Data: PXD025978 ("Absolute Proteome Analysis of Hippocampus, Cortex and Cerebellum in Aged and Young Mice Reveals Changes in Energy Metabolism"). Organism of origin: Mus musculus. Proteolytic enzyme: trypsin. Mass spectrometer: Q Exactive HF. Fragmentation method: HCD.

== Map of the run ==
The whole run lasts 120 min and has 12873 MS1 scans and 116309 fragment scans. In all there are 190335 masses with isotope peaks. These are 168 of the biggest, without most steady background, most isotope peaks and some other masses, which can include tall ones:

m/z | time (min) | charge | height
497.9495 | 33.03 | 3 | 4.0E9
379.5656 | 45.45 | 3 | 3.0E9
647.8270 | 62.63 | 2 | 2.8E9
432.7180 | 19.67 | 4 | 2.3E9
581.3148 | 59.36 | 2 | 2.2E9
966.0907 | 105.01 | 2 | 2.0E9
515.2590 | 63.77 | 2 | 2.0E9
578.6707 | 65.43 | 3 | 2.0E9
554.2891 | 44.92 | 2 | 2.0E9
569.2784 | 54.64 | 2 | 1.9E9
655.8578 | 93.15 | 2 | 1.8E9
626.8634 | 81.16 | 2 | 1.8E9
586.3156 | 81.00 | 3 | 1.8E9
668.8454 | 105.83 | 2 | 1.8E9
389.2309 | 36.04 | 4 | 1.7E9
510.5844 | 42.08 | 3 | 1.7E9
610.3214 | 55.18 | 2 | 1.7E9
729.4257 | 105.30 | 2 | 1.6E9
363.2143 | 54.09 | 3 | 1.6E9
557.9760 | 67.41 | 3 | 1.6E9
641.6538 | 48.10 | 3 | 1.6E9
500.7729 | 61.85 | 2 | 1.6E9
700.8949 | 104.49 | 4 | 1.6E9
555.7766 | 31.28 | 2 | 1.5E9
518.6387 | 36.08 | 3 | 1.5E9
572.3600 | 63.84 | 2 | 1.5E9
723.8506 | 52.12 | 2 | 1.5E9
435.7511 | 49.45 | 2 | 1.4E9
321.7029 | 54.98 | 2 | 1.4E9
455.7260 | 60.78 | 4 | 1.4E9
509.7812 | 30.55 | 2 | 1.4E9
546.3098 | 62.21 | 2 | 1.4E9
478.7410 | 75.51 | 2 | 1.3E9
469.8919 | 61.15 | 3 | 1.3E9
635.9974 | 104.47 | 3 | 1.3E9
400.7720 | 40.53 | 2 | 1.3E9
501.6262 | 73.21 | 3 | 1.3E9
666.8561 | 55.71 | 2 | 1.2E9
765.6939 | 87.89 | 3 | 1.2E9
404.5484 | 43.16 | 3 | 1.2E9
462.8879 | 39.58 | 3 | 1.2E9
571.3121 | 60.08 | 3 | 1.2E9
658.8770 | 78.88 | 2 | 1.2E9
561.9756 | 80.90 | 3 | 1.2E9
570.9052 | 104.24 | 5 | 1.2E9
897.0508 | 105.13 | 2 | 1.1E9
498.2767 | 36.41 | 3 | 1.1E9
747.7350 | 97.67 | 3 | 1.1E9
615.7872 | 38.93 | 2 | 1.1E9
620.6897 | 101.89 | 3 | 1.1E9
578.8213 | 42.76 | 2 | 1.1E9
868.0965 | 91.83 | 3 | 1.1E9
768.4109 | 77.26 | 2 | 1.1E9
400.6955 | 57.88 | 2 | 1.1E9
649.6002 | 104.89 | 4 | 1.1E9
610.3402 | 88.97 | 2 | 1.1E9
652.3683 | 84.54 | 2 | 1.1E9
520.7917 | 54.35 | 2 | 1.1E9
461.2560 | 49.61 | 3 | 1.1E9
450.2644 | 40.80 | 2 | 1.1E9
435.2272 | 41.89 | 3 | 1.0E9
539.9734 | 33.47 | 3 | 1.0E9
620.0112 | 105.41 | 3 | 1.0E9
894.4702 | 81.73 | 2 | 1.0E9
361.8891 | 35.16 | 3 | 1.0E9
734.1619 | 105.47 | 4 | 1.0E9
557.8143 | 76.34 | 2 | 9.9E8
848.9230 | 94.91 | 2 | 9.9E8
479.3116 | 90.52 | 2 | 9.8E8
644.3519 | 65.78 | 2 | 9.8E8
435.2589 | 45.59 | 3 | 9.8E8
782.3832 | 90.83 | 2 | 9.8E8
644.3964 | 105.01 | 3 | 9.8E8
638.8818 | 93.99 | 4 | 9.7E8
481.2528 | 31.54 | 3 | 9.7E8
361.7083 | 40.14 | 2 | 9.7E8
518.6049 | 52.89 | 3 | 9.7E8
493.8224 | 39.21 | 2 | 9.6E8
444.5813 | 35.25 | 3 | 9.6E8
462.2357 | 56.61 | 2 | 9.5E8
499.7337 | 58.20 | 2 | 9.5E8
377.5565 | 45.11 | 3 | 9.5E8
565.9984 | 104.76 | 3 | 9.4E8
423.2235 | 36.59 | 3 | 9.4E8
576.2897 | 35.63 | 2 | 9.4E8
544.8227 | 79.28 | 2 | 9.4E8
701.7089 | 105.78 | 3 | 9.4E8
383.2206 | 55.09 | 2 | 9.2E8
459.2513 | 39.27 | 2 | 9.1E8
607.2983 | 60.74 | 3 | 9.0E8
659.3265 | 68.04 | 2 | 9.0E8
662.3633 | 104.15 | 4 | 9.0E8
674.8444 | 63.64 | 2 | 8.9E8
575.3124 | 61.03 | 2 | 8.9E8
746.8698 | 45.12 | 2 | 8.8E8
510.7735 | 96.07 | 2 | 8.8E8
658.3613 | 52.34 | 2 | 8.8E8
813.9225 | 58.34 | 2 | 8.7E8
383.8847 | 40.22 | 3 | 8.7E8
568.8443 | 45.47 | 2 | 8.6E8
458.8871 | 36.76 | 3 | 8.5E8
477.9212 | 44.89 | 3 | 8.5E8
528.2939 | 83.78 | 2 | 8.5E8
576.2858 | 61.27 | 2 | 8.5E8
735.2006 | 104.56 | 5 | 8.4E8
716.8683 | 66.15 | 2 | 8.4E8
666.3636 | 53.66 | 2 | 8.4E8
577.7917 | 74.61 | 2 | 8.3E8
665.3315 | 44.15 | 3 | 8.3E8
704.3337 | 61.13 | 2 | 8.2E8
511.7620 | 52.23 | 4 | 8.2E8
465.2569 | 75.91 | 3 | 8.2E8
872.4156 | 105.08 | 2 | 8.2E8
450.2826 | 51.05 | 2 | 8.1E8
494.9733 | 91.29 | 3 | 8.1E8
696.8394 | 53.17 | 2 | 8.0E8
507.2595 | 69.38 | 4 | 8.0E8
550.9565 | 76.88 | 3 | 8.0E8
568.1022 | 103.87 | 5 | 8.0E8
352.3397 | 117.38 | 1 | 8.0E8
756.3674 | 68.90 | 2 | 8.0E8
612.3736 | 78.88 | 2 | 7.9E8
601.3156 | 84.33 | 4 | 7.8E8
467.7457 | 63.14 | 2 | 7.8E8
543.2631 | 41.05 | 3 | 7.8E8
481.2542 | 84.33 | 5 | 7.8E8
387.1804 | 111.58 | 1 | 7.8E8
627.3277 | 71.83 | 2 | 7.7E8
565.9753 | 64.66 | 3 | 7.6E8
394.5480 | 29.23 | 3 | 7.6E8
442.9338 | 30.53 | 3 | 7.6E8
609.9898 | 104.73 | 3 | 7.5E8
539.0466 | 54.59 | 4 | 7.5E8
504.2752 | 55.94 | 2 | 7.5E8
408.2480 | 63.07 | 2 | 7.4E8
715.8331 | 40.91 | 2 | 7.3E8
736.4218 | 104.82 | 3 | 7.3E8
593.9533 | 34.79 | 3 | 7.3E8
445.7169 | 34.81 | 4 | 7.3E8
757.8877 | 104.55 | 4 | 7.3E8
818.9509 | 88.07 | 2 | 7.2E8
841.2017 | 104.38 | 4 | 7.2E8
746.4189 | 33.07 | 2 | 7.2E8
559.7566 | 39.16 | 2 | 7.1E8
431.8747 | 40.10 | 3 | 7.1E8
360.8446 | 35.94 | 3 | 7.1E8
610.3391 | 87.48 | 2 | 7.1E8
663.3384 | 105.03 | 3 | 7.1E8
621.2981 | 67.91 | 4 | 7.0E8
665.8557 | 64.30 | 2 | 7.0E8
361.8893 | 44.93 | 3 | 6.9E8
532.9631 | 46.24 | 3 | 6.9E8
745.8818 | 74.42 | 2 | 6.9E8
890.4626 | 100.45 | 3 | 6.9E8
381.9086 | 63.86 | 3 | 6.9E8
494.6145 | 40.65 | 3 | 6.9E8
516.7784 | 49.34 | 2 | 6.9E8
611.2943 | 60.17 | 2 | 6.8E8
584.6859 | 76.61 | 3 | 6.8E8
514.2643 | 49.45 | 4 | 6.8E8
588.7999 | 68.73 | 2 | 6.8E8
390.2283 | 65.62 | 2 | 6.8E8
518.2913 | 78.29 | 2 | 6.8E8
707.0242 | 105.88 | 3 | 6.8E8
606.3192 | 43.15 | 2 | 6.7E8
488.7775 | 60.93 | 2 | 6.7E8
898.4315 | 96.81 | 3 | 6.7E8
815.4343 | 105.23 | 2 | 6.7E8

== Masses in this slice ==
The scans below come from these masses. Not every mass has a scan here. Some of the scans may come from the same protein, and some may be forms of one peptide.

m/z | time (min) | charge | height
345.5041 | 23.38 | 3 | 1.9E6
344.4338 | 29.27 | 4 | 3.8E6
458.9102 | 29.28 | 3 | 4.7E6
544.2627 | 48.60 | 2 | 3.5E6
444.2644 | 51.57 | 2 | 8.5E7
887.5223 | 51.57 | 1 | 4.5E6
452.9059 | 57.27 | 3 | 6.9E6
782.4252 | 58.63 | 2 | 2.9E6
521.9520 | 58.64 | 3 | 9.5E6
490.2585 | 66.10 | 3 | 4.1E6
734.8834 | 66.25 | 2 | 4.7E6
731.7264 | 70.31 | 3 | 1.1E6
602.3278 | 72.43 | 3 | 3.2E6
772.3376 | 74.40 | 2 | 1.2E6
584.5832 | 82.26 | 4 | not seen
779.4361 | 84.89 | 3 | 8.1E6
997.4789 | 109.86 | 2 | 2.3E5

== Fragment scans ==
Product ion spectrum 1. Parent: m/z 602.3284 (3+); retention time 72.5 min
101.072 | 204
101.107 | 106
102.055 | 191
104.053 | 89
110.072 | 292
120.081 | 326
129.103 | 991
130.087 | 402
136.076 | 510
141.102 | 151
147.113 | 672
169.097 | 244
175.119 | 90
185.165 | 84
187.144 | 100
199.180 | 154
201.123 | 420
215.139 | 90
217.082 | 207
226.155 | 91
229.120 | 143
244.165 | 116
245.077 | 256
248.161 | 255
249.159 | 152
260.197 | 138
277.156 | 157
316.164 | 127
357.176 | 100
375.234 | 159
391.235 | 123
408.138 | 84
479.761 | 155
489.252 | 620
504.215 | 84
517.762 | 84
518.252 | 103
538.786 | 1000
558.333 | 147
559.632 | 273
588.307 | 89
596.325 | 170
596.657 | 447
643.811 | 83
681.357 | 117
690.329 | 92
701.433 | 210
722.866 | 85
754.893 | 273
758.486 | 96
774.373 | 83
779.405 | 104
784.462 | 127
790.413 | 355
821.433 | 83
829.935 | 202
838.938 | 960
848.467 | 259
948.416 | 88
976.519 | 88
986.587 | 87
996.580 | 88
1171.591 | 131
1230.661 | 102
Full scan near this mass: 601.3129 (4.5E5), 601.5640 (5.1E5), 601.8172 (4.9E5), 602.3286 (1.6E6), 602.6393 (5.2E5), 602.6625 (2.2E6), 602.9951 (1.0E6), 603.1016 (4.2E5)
Shortlist:
1. KPAFMDEEVQRILTK - 99%
Source protein: Small ribosomal subunit protein mS22 (Mrps22, Q9CXW2)
Assignments: y1-H2O 129.10 | y14++ 838.94 | y1 147.11 | parent-NH3+++ 596.66 | y1-NH3 130.09 | y13++ 790.41 | F immonium 120.08 | y12++ 754.89 | y2 248.16 | Q immonium 101.07 | b14++ 829.94 | E immonium 102.06 | parent-H2O+++ 596.33 | y9++ 558.33 | int(PAF) 316.16 | y11++ 681.36 | a1 101.11 | b13++ 779.41 | y10 1230.66 | int(EVQ) 357.18 | y6 758.49 | b6 690.33 | b2 226.16 | M immonium 104.05 | b8 948.42 | y8 986.59 | b12++ 722.87

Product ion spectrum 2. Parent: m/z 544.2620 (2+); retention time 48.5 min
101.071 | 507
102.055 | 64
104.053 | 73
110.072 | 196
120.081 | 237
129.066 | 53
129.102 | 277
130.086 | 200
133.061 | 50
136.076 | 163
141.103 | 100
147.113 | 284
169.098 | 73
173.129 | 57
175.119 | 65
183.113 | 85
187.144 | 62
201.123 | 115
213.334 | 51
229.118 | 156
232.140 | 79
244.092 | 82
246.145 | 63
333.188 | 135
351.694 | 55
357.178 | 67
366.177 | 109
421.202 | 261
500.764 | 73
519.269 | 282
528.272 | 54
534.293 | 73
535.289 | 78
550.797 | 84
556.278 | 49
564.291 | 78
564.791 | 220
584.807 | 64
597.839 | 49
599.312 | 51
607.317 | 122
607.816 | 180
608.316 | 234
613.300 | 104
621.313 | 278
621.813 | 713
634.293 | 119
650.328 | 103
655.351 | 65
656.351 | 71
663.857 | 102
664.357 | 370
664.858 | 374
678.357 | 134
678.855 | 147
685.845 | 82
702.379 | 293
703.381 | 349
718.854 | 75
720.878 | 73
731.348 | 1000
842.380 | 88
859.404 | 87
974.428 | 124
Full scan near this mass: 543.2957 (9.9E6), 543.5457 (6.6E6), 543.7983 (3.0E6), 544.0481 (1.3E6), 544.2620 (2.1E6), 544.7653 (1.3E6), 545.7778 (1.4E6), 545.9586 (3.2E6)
Shortlist:
1. LDQPDWTGR - 99%
Source protein: Adaptin ear-binding coat-associated protein 1 (Necap1, Q9CR95)
Assignments: y6 731.35 | Q immonium 101.07 | y4 519.27 | y7-H2O++ 421.20 | b2 229.12 | y3 333.19 | y8 974.43 | y5 634.29 | a2 201.12 | y6++ 366.18 | y7-NH3 842.38 | y7 859.40 | y2 232.14 | b3 357.18 | y1 175.12

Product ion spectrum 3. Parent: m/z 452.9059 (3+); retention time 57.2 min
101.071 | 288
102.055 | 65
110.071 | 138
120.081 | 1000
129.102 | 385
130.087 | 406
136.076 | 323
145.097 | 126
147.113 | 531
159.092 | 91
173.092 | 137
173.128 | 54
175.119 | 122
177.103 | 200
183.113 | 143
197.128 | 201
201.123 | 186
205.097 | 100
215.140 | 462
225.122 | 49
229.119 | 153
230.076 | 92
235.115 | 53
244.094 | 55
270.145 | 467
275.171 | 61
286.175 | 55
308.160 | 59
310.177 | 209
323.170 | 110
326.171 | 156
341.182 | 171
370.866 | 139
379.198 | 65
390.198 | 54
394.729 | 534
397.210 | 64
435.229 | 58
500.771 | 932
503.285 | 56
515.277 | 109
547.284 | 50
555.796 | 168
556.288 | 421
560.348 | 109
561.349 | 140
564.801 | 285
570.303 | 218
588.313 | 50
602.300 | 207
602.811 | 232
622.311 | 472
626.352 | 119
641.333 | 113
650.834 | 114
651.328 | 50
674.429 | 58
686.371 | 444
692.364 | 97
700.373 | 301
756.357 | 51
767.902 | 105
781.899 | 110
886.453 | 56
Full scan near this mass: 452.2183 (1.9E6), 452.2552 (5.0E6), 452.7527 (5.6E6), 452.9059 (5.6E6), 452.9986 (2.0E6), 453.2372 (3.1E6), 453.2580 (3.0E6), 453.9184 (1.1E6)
Relative to scan 2, this peptide measures about 269.19 Da heavier. Shared peaks include scan 2's b2 and y1. Moved by the same mass, divided by the ion's charge: scan 2's y6++ to 500.77 (y8++ here).
Shortlist:
1. LDQPDWTGRLR - 99%
Source protein: Adaptin ear-binding coat-associated protein 1 (Necap1, Q9CR95)
Assignments: y8++ 500.77 | y6++ 394.73 | y10++ 622.31 | y9-NH3++ 556.29 | Q immonium 101.07 | y9++ 564.80 | a2 201.12 | y9-H2O++ 555.80 | b2 229.12 | y1 175.12 | W immonium 159.09 | y7-NH3 886.45

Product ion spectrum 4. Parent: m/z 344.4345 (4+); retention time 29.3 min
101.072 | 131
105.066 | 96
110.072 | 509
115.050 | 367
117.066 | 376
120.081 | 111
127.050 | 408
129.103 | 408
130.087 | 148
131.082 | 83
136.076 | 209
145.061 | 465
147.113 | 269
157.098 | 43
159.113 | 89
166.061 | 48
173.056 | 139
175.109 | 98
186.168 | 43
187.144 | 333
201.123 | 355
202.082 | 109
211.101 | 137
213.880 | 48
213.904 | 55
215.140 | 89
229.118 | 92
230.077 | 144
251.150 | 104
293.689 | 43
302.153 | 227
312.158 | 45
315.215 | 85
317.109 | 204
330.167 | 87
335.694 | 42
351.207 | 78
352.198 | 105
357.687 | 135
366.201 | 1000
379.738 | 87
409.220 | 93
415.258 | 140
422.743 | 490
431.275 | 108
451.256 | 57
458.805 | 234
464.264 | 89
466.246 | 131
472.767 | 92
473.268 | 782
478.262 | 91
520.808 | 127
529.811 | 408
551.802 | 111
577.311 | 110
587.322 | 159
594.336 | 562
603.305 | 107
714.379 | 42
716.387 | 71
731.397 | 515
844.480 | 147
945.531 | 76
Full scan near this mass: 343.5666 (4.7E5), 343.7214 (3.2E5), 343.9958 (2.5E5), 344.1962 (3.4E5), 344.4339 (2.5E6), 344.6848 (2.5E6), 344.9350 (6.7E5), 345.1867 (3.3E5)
Shortlist:
1. SGGDLTLHYRQK - 99%
Source protein: WD repeat-containing protein 48 (Wdr48, Q8BH57)
Assignments: y5++ 366.20 | y7++ 473.27 | y4 594.34 | y5 731.40 | H immonium 110.07 | y6++ 422.74 | b2 145.06 | y8++ 529.81 | y1-H2O 129.10 | b2-H2O 127.05 | a2 117.07 | int(GG) 115.05 | int(DL-CO) 201.12 | int(LT-CO) 187.14 | y1 147.11 | Y immonium 136.08 | b4 317.11 | y9++ 587.32 | y1-NH3 130.09 | y6 844.48 | int(GGD) 230.08 | int(GD) 173.06 | y5-NH3++ 357.69 | Q immonium 101.07 | y8-H2O++ 520.81 | y4-NH3 577.31 | b3 202.08 | y3 431.28 | int(TLH) 352.20 | int(LH) 251.15 | int(DL) 229.12 | y7-H2O++ 464.26 | int(LT) 215.14 | int(DLT) 330.17 | y7 945.53 | int(DLT-H2O) 312.16

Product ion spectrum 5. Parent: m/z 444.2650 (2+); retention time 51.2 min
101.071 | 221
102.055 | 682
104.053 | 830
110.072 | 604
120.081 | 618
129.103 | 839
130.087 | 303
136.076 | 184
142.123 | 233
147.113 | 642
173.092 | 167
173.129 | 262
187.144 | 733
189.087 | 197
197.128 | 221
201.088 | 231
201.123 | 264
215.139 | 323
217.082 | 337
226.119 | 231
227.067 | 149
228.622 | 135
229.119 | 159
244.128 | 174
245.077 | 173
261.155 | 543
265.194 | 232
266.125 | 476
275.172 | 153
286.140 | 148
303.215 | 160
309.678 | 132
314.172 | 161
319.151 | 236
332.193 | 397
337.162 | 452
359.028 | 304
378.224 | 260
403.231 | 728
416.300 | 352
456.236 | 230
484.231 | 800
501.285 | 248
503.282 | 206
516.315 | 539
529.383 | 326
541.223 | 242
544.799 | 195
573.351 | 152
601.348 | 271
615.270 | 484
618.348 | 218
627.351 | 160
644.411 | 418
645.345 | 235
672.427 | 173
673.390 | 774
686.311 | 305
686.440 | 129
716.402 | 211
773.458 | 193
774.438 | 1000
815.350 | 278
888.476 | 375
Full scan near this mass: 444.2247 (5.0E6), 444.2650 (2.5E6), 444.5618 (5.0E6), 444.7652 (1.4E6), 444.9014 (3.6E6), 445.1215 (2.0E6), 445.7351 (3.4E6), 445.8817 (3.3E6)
Shortlist:
1. ITGLDLQK - 98%
Source protein: Small ribosomal subunit protein mS22 (Mrps22, Q9CXW2)
Assignments: y7 774.44 | y1-H2O 129.10 | y6 673.39 | a2 187.14 | y1 147.11 | b2 215.14 | y1-NH3 130.09 | b2-H2O 197.13 | Q immonium 101.07 | y4 503.28 | y2 275.17
Likely co-fragmented peptide: HQAFMAELAANK/3 at m/z 444.23, with y2 261.16 | b2 266.13 | y3 332.19 | b3 337.16 | y4 403.23 | b4 484.23 | y5 516.32 | b5 615.27 | b6 686.31 | b7 815.35

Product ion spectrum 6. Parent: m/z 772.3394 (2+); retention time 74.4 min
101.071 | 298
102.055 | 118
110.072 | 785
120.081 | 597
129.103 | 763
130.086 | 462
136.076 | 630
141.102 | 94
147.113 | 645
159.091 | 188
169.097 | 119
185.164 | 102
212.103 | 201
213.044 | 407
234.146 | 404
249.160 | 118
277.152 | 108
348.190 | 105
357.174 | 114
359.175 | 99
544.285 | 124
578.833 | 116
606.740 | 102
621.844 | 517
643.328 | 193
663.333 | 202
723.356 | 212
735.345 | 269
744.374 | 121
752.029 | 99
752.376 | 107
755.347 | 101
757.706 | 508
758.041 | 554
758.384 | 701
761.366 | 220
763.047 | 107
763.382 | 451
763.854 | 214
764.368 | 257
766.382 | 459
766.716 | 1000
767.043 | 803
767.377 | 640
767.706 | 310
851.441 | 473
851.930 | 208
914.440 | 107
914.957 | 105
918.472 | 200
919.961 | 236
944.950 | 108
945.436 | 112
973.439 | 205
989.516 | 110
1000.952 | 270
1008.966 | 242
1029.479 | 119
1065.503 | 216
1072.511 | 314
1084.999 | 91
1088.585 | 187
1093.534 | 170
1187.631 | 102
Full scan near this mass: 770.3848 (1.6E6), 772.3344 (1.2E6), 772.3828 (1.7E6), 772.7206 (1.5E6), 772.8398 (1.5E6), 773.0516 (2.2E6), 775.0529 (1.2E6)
Shortlist: no reliable match

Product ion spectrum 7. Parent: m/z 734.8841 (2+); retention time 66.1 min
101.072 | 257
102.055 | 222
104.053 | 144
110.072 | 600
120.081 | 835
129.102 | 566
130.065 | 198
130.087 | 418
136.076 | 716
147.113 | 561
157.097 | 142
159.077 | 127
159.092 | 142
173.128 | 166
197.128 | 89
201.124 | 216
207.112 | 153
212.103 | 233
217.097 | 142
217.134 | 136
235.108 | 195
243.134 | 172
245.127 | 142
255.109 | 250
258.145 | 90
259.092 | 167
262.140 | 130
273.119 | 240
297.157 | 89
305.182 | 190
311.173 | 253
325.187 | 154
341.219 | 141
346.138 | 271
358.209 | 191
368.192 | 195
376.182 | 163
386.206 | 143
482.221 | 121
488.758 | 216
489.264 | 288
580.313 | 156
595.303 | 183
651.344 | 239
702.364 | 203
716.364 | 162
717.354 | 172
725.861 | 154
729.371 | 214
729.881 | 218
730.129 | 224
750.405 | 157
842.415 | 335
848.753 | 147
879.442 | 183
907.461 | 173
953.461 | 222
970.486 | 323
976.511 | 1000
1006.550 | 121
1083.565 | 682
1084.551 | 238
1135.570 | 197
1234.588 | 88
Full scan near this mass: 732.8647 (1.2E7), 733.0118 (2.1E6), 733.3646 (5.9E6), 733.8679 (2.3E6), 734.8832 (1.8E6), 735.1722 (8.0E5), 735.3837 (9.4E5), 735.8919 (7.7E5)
Shortlist:
1. GGASIIQCHILNDK - 99%
Source protein: WD repeat-containing protein 48 (Wdr48, Q8BH57)
Assignments: y9 1083.57 | H immonium 110.07 | y1-H2O 129.10 | y1 147.11 | y1-NH3 130.09 | y7 842.42 | y8 970.49 | y4 489.26 | Q immonium 101.07 | b4-H2O 255.11 | b4 273.12 | y8-NH3 953.46 | b5-H2O 368.19 | a5 358.21 | b12-H2O++ 595.30 | y3 376.18 | b5 386.21 | int(ILN) 341.22 | y2 262.14 | int(IQCH) 482.22
Likely co-fragmented peptide: FSEEPEVAANFTK/2 at m/z 734.86, with b2 235.11 | y5 580.31 | y6 651.34 | y9 976.51 | y11 1234.59

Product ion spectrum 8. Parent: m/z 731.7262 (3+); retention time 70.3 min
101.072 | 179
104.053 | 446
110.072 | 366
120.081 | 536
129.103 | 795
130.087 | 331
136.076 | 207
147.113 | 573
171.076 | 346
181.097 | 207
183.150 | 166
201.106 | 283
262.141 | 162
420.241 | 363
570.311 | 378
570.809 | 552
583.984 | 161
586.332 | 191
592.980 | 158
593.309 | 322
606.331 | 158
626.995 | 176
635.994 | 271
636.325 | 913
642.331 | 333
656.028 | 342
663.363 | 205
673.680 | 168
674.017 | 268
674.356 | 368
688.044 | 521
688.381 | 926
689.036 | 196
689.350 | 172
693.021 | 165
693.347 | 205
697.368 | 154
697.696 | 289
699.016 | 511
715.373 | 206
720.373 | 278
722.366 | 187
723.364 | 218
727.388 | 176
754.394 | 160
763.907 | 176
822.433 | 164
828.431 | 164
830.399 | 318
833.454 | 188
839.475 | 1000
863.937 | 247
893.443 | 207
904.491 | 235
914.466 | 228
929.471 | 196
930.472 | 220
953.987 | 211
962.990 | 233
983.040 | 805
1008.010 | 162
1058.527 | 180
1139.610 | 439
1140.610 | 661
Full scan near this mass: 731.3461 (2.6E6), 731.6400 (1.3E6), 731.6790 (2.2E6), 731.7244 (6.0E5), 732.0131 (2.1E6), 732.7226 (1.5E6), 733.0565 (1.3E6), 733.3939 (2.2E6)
Shortlist:
1. MPPVLEERKPINDVLAEDK - 90%
Source protein: Small ribosomal subunit protein mS22 (Mrps22, Q9CXW2)
Assignments: y18+++ iso1 688.38 | y17++ 983.04 | y1-H2O 129.10 | y1 147.11 | y18+++ 688.04 | M immonium 104.05 | y1-NH3 130.09 | a2 201.11 | y13++ 763.91 | y14++ 828.43 | y2 262.14

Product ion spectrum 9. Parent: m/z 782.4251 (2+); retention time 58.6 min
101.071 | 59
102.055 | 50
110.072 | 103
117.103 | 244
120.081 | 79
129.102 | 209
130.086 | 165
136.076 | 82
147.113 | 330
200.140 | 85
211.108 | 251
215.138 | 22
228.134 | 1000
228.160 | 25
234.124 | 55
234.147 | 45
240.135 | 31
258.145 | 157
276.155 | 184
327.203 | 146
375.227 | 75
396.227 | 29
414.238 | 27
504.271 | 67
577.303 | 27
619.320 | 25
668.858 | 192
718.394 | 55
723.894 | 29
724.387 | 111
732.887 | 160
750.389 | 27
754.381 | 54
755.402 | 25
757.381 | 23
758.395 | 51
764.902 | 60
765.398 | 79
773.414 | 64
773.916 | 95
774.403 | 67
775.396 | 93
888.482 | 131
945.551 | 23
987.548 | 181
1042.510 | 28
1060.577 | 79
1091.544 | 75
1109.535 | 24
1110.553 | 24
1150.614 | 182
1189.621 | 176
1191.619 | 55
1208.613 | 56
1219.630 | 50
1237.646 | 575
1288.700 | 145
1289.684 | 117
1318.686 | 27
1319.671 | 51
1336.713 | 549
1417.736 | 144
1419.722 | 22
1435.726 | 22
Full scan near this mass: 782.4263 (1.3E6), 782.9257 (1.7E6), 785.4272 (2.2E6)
Shortlist:
1. VQVSYVIRDEVEK - 99%
Source protein: WD repeat-containing protein 48 (Wdr48, Q8BH57)
Assignments: b2 228.13 | y10 1237.65 | y11 1336.71 | y1 147.11 | b2-NH3 211.11 | y1-H2O 129.10 | y11++ 668.86 | y2 276.16 | y9 1150.61 | y8 987.55 | b10 1189.62 | y1-NH3 130.09 | y12++ 732.89 | y2-H2O 258.15 | b3 327.20 | b11 1288.70 | b12 1417.74 | y7 888.48 | parent-NH3++ 773.92 | y6 775.40 | a2 200.14 | Y immonium 136.08 | b9 1060.58 | y3 375.23 | y4 504.27 | parent-H2O++ 773.41 | Q immonium 101.07 | y11-NH3 1319.67 | E immonium 102.06 | y10-H2O 1219.63 | b4-H2O 396.23 | b5 577.30 | b4 414.24 | y10++ 619.32 | b8 945.55 | y6-H2O 757.38

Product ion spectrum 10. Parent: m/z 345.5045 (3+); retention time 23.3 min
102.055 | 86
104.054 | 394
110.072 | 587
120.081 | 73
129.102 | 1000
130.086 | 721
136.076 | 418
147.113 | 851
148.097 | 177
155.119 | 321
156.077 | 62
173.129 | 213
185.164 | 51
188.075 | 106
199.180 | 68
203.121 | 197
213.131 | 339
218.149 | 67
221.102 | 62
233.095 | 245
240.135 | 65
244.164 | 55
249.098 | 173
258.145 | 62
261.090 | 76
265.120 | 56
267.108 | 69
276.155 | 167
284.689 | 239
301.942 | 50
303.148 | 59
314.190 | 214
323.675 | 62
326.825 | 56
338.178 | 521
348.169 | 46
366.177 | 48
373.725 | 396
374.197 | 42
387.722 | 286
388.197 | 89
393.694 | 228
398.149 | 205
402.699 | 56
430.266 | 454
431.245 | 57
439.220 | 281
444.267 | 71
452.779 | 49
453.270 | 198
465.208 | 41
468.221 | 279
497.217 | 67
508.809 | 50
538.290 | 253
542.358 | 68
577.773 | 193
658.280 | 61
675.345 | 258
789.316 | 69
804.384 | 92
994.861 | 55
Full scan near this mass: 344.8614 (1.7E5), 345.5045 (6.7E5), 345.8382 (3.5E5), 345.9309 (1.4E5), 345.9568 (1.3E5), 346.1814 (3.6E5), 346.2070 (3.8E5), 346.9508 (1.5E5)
Shortlist:
1. VMEHVYEK - 99%
Source protein: WD repeat-containing protein 48 (Wdr48, Q8BH57)
Assignments: y1-H2O 129.10 | y1 147.11 | y1-NH3 130.09 | H immonium 110.07 | y5++ 338.18 | Y immonium 136.08 | M immonium 104.05 | y3 439.22 | y7++ 468.22 | y5 675.35 | y4 538.29 | int(ME-CO) 233.10 | y6-H2O++ 393.69 | int(MEH) 398.15 | a2 203.12 | int(EH-H2O) 249.10 | y2 276.16 | y6 804.38 | E immonium 102.06 | int(ME) 261.09 | int(EH) 267.11 | b4 497.22 | y2-H2O 258.15 | y6++ 402.70 | int(EHV) 366.18 | int(EHV-H2O) 348.17

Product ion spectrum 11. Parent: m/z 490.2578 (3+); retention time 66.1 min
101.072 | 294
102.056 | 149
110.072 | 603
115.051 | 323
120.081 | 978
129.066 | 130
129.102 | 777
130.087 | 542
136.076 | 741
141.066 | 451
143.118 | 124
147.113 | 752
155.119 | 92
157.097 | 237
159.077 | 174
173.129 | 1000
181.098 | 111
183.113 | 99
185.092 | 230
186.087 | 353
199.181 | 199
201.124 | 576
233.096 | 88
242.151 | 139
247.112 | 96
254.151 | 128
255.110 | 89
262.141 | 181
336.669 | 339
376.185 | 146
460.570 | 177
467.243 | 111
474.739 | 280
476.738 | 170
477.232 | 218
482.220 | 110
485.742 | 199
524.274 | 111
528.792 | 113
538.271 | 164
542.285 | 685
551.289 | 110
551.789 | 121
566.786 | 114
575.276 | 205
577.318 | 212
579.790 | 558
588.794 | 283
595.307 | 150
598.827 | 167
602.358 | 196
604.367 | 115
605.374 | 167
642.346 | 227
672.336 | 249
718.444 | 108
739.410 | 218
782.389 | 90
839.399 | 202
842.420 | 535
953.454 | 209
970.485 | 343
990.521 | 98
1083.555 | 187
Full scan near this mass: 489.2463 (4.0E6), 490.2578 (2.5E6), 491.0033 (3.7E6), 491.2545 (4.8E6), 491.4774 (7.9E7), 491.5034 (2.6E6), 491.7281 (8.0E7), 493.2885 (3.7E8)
The same neutral mass as scan 7, at another charge and at about the same time. Shared peaks include scan 7's y1, y2, y3, y7, y8 and y9.
Shortlist:
1. GGASIIQCHILNDK - 99%
Source protein: WD repeat-containing protein 48 (Wdr48, Q8BH57)
Assignments: y1-H2O 129.10 | y1 147.11 | y9++ 542.29 | H immonium 110.07 | y1-NH3 130.09 | y7 842.42 | b3 186.09 | y8 970.49 | b2 115.05 | Q immonium 101.07 | y11++ 642.35 | y8-NH3++ 477.23 | y6 739.41 | y8-NH3 953.45 | y8++ 485.74 | y5 602.36 | y9 1083.56 | y2 262.14 | y8-H2O++ 476.74 | y10++ 598.83 | b12-H2O++ 595.31 | y3 376.19 | int(CHIL) 467.24 | int(IQCH) 482.22 | b4-H2O 255.11

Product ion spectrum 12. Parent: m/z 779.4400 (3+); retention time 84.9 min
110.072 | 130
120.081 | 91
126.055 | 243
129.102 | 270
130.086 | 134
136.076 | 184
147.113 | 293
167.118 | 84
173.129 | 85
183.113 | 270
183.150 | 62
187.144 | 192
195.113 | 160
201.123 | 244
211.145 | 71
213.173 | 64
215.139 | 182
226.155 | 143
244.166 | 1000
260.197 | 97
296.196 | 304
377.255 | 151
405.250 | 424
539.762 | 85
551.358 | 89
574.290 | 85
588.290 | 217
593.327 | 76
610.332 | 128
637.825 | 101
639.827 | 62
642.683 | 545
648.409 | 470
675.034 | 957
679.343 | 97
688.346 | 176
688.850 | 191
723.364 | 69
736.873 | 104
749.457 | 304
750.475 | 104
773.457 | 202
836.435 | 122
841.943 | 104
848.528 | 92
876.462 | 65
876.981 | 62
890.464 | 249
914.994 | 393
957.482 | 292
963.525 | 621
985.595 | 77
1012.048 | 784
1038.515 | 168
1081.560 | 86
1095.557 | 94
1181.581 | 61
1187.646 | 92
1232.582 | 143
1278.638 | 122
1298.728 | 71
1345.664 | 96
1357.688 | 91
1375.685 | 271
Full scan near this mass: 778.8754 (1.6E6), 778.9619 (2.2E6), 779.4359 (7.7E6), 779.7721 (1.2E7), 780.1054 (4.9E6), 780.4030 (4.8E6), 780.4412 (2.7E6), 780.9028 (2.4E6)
Shortlist:
1. VTIPPPSSSVAISN[+0.9840]HVTPPPIPK - 85%
2. anything else - 15%
Source protein: Adaptin ear-binding coat-associated protein 1 (Necap1, Q9CR95)
Assignments: y2 244.17 | y20+++ 675.03 | y20++ 1012.05 | y19++ 963.53 | y6 648.41 | int(IPPP) 405.25 | y18++ 914.99 | b3-H2O 296.20 | y7 749.46 | y1 147.11 | b2-H2O 183.11 | y1-H2O 129.10 | b2 201.12 | int(TI-CO) 187.14 | int(TI) 215.14 | int(PP) 195.11 | y2-H2O 226.16 | y1-NH3 130.09 | H immonium 110.07 | b17-NH3++ 836.44 | y11 1187.65 | y8 848.53 | y5 551.36 | a2 173.13 | int(PP-CO) 167.12 | y9 985.60 | int(IP) 211.15 | int(IP-CO) 183.15

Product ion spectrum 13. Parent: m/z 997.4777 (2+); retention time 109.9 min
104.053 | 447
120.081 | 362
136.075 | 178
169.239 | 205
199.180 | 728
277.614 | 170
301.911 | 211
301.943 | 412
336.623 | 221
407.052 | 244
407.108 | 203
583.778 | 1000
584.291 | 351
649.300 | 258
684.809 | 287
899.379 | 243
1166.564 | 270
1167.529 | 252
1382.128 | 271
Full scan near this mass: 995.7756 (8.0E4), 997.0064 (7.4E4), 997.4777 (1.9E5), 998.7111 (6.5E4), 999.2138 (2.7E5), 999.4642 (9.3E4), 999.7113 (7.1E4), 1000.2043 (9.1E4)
Shortlist: unassigned

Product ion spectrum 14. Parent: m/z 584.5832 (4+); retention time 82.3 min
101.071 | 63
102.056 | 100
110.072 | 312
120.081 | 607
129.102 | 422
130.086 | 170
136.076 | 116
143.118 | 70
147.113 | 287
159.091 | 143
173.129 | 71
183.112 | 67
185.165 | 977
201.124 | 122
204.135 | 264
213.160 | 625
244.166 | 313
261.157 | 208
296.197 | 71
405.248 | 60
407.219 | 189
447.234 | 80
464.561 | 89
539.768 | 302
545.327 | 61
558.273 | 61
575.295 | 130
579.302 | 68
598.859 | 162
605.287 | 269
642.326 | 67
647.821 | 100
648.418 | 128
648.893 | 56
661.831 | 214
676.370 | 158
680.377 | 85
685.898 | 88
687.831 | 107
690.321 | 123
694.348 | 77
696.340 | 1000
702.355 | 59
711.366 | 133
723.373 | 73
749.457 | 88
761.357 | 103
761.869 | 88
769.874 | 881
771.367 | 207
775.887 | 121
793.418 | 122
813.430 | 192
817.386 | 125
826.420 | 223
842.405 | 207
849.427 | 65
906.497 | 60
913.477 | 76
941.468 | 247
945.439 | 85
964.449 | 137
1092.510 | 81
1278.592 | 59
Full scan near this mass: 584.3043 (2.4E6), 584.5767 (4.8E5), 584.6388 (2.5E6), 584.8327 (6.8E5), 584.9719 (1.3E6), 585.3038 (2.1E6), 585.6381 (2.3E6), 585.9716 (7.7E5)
Compared with scan 12, this peptide measures about 0.99 Da lighter. Shared peaks include scan 12's b2, y1, y2 and y7.
Shortlist:
1. VTIPPPSSSVAISNHVTPPPIPK - 90%
Source protein: Adaptin ear-binding coat-associated protein 1 (Necap1, Q9CR95)
Assignments: y1-H2O 129.10 | y2 244.17 | H immonium 110.07 | y1 147.11 | y1-NH3 130.09 | b2 201.12 | y7 749.46 | y13++ 685.90 | a2 173.13 | b3-H2O 296.20 | b2-H2O 183.11
Likely co-fragmented peptide: ARGDLEEAVHMLVEGK/3 at m/z 585.30, with y2 204.14 | y5 545.33 | b6 642.33 | y6 676.37 | b7 771.37 | y7 813.43 | b8 842.41 | b9 941.47

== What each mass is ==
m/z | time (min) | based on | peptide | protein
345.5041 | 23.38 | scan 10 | VMEHVYEK | Wdr48
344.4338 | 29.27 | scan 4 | SGGDLTLHYRQK | Wdr48
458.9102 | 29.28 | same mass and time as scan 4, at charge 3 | SGGDLTLHYRQK | Wdr48
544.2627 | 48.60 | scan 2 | LDQPDWTGR | Necap1
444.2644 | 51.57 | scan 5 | ITGLDLQK | Mrps22
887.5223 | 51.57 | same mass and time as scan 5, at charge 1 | ITGLDLQK | Mrps22
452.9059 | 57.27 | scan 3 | LDQPDWTGRLR | Necap1
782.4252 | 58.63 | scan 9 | VQVSYVIRDEVEK | Wdr48
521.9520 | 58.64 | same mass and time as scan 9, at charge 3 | VQVSYVIRDEVEK | Wdr48
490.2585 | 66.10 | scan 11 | GGASIIQCHILNDK | Wdr48
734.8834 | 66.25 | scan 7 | GGASIIQCHILNDK | Wdr48
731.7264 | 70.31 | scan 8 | MPPVLEERKPINDVLAEDK | Mrps22
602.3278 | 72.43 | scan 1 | KPAFMDEEVQRILTK | Mrps22
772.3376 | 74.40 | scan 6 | unknown | -
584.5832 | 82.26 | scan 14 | VTIPPPSSSVAISNHVTPPPIPK | Necap1
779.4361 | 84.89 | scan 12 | VTIPPPSSSVAISN[+0.9840]HVTPPPIPK | Necap1
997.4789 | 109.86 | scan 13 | unknown | -

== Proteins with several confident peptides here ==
- Scans 1, 5 and 8: 3 peptides of Small ribosomal subunit protein mS22 (Mrps22, Q9CXW2). These scans cover residues 66-88 and 127-145 of its 359 residues.
- Scans 2, 3, 12 and 14: 3 peptides of Adaptin ear-binding coat-associated protein 1 (Necap1, Q9CR95). These scans cover residues 38-48 and 195-217 of its 275 residues.
- Scans 4, 7, 9, 10 and 11: 4 peptides of WD repeat-containing protein 48 (Wdr48, Q8BH57). These scans cover residues 15-27, 359-372, 596-603 and 663-674 of its 676 residues.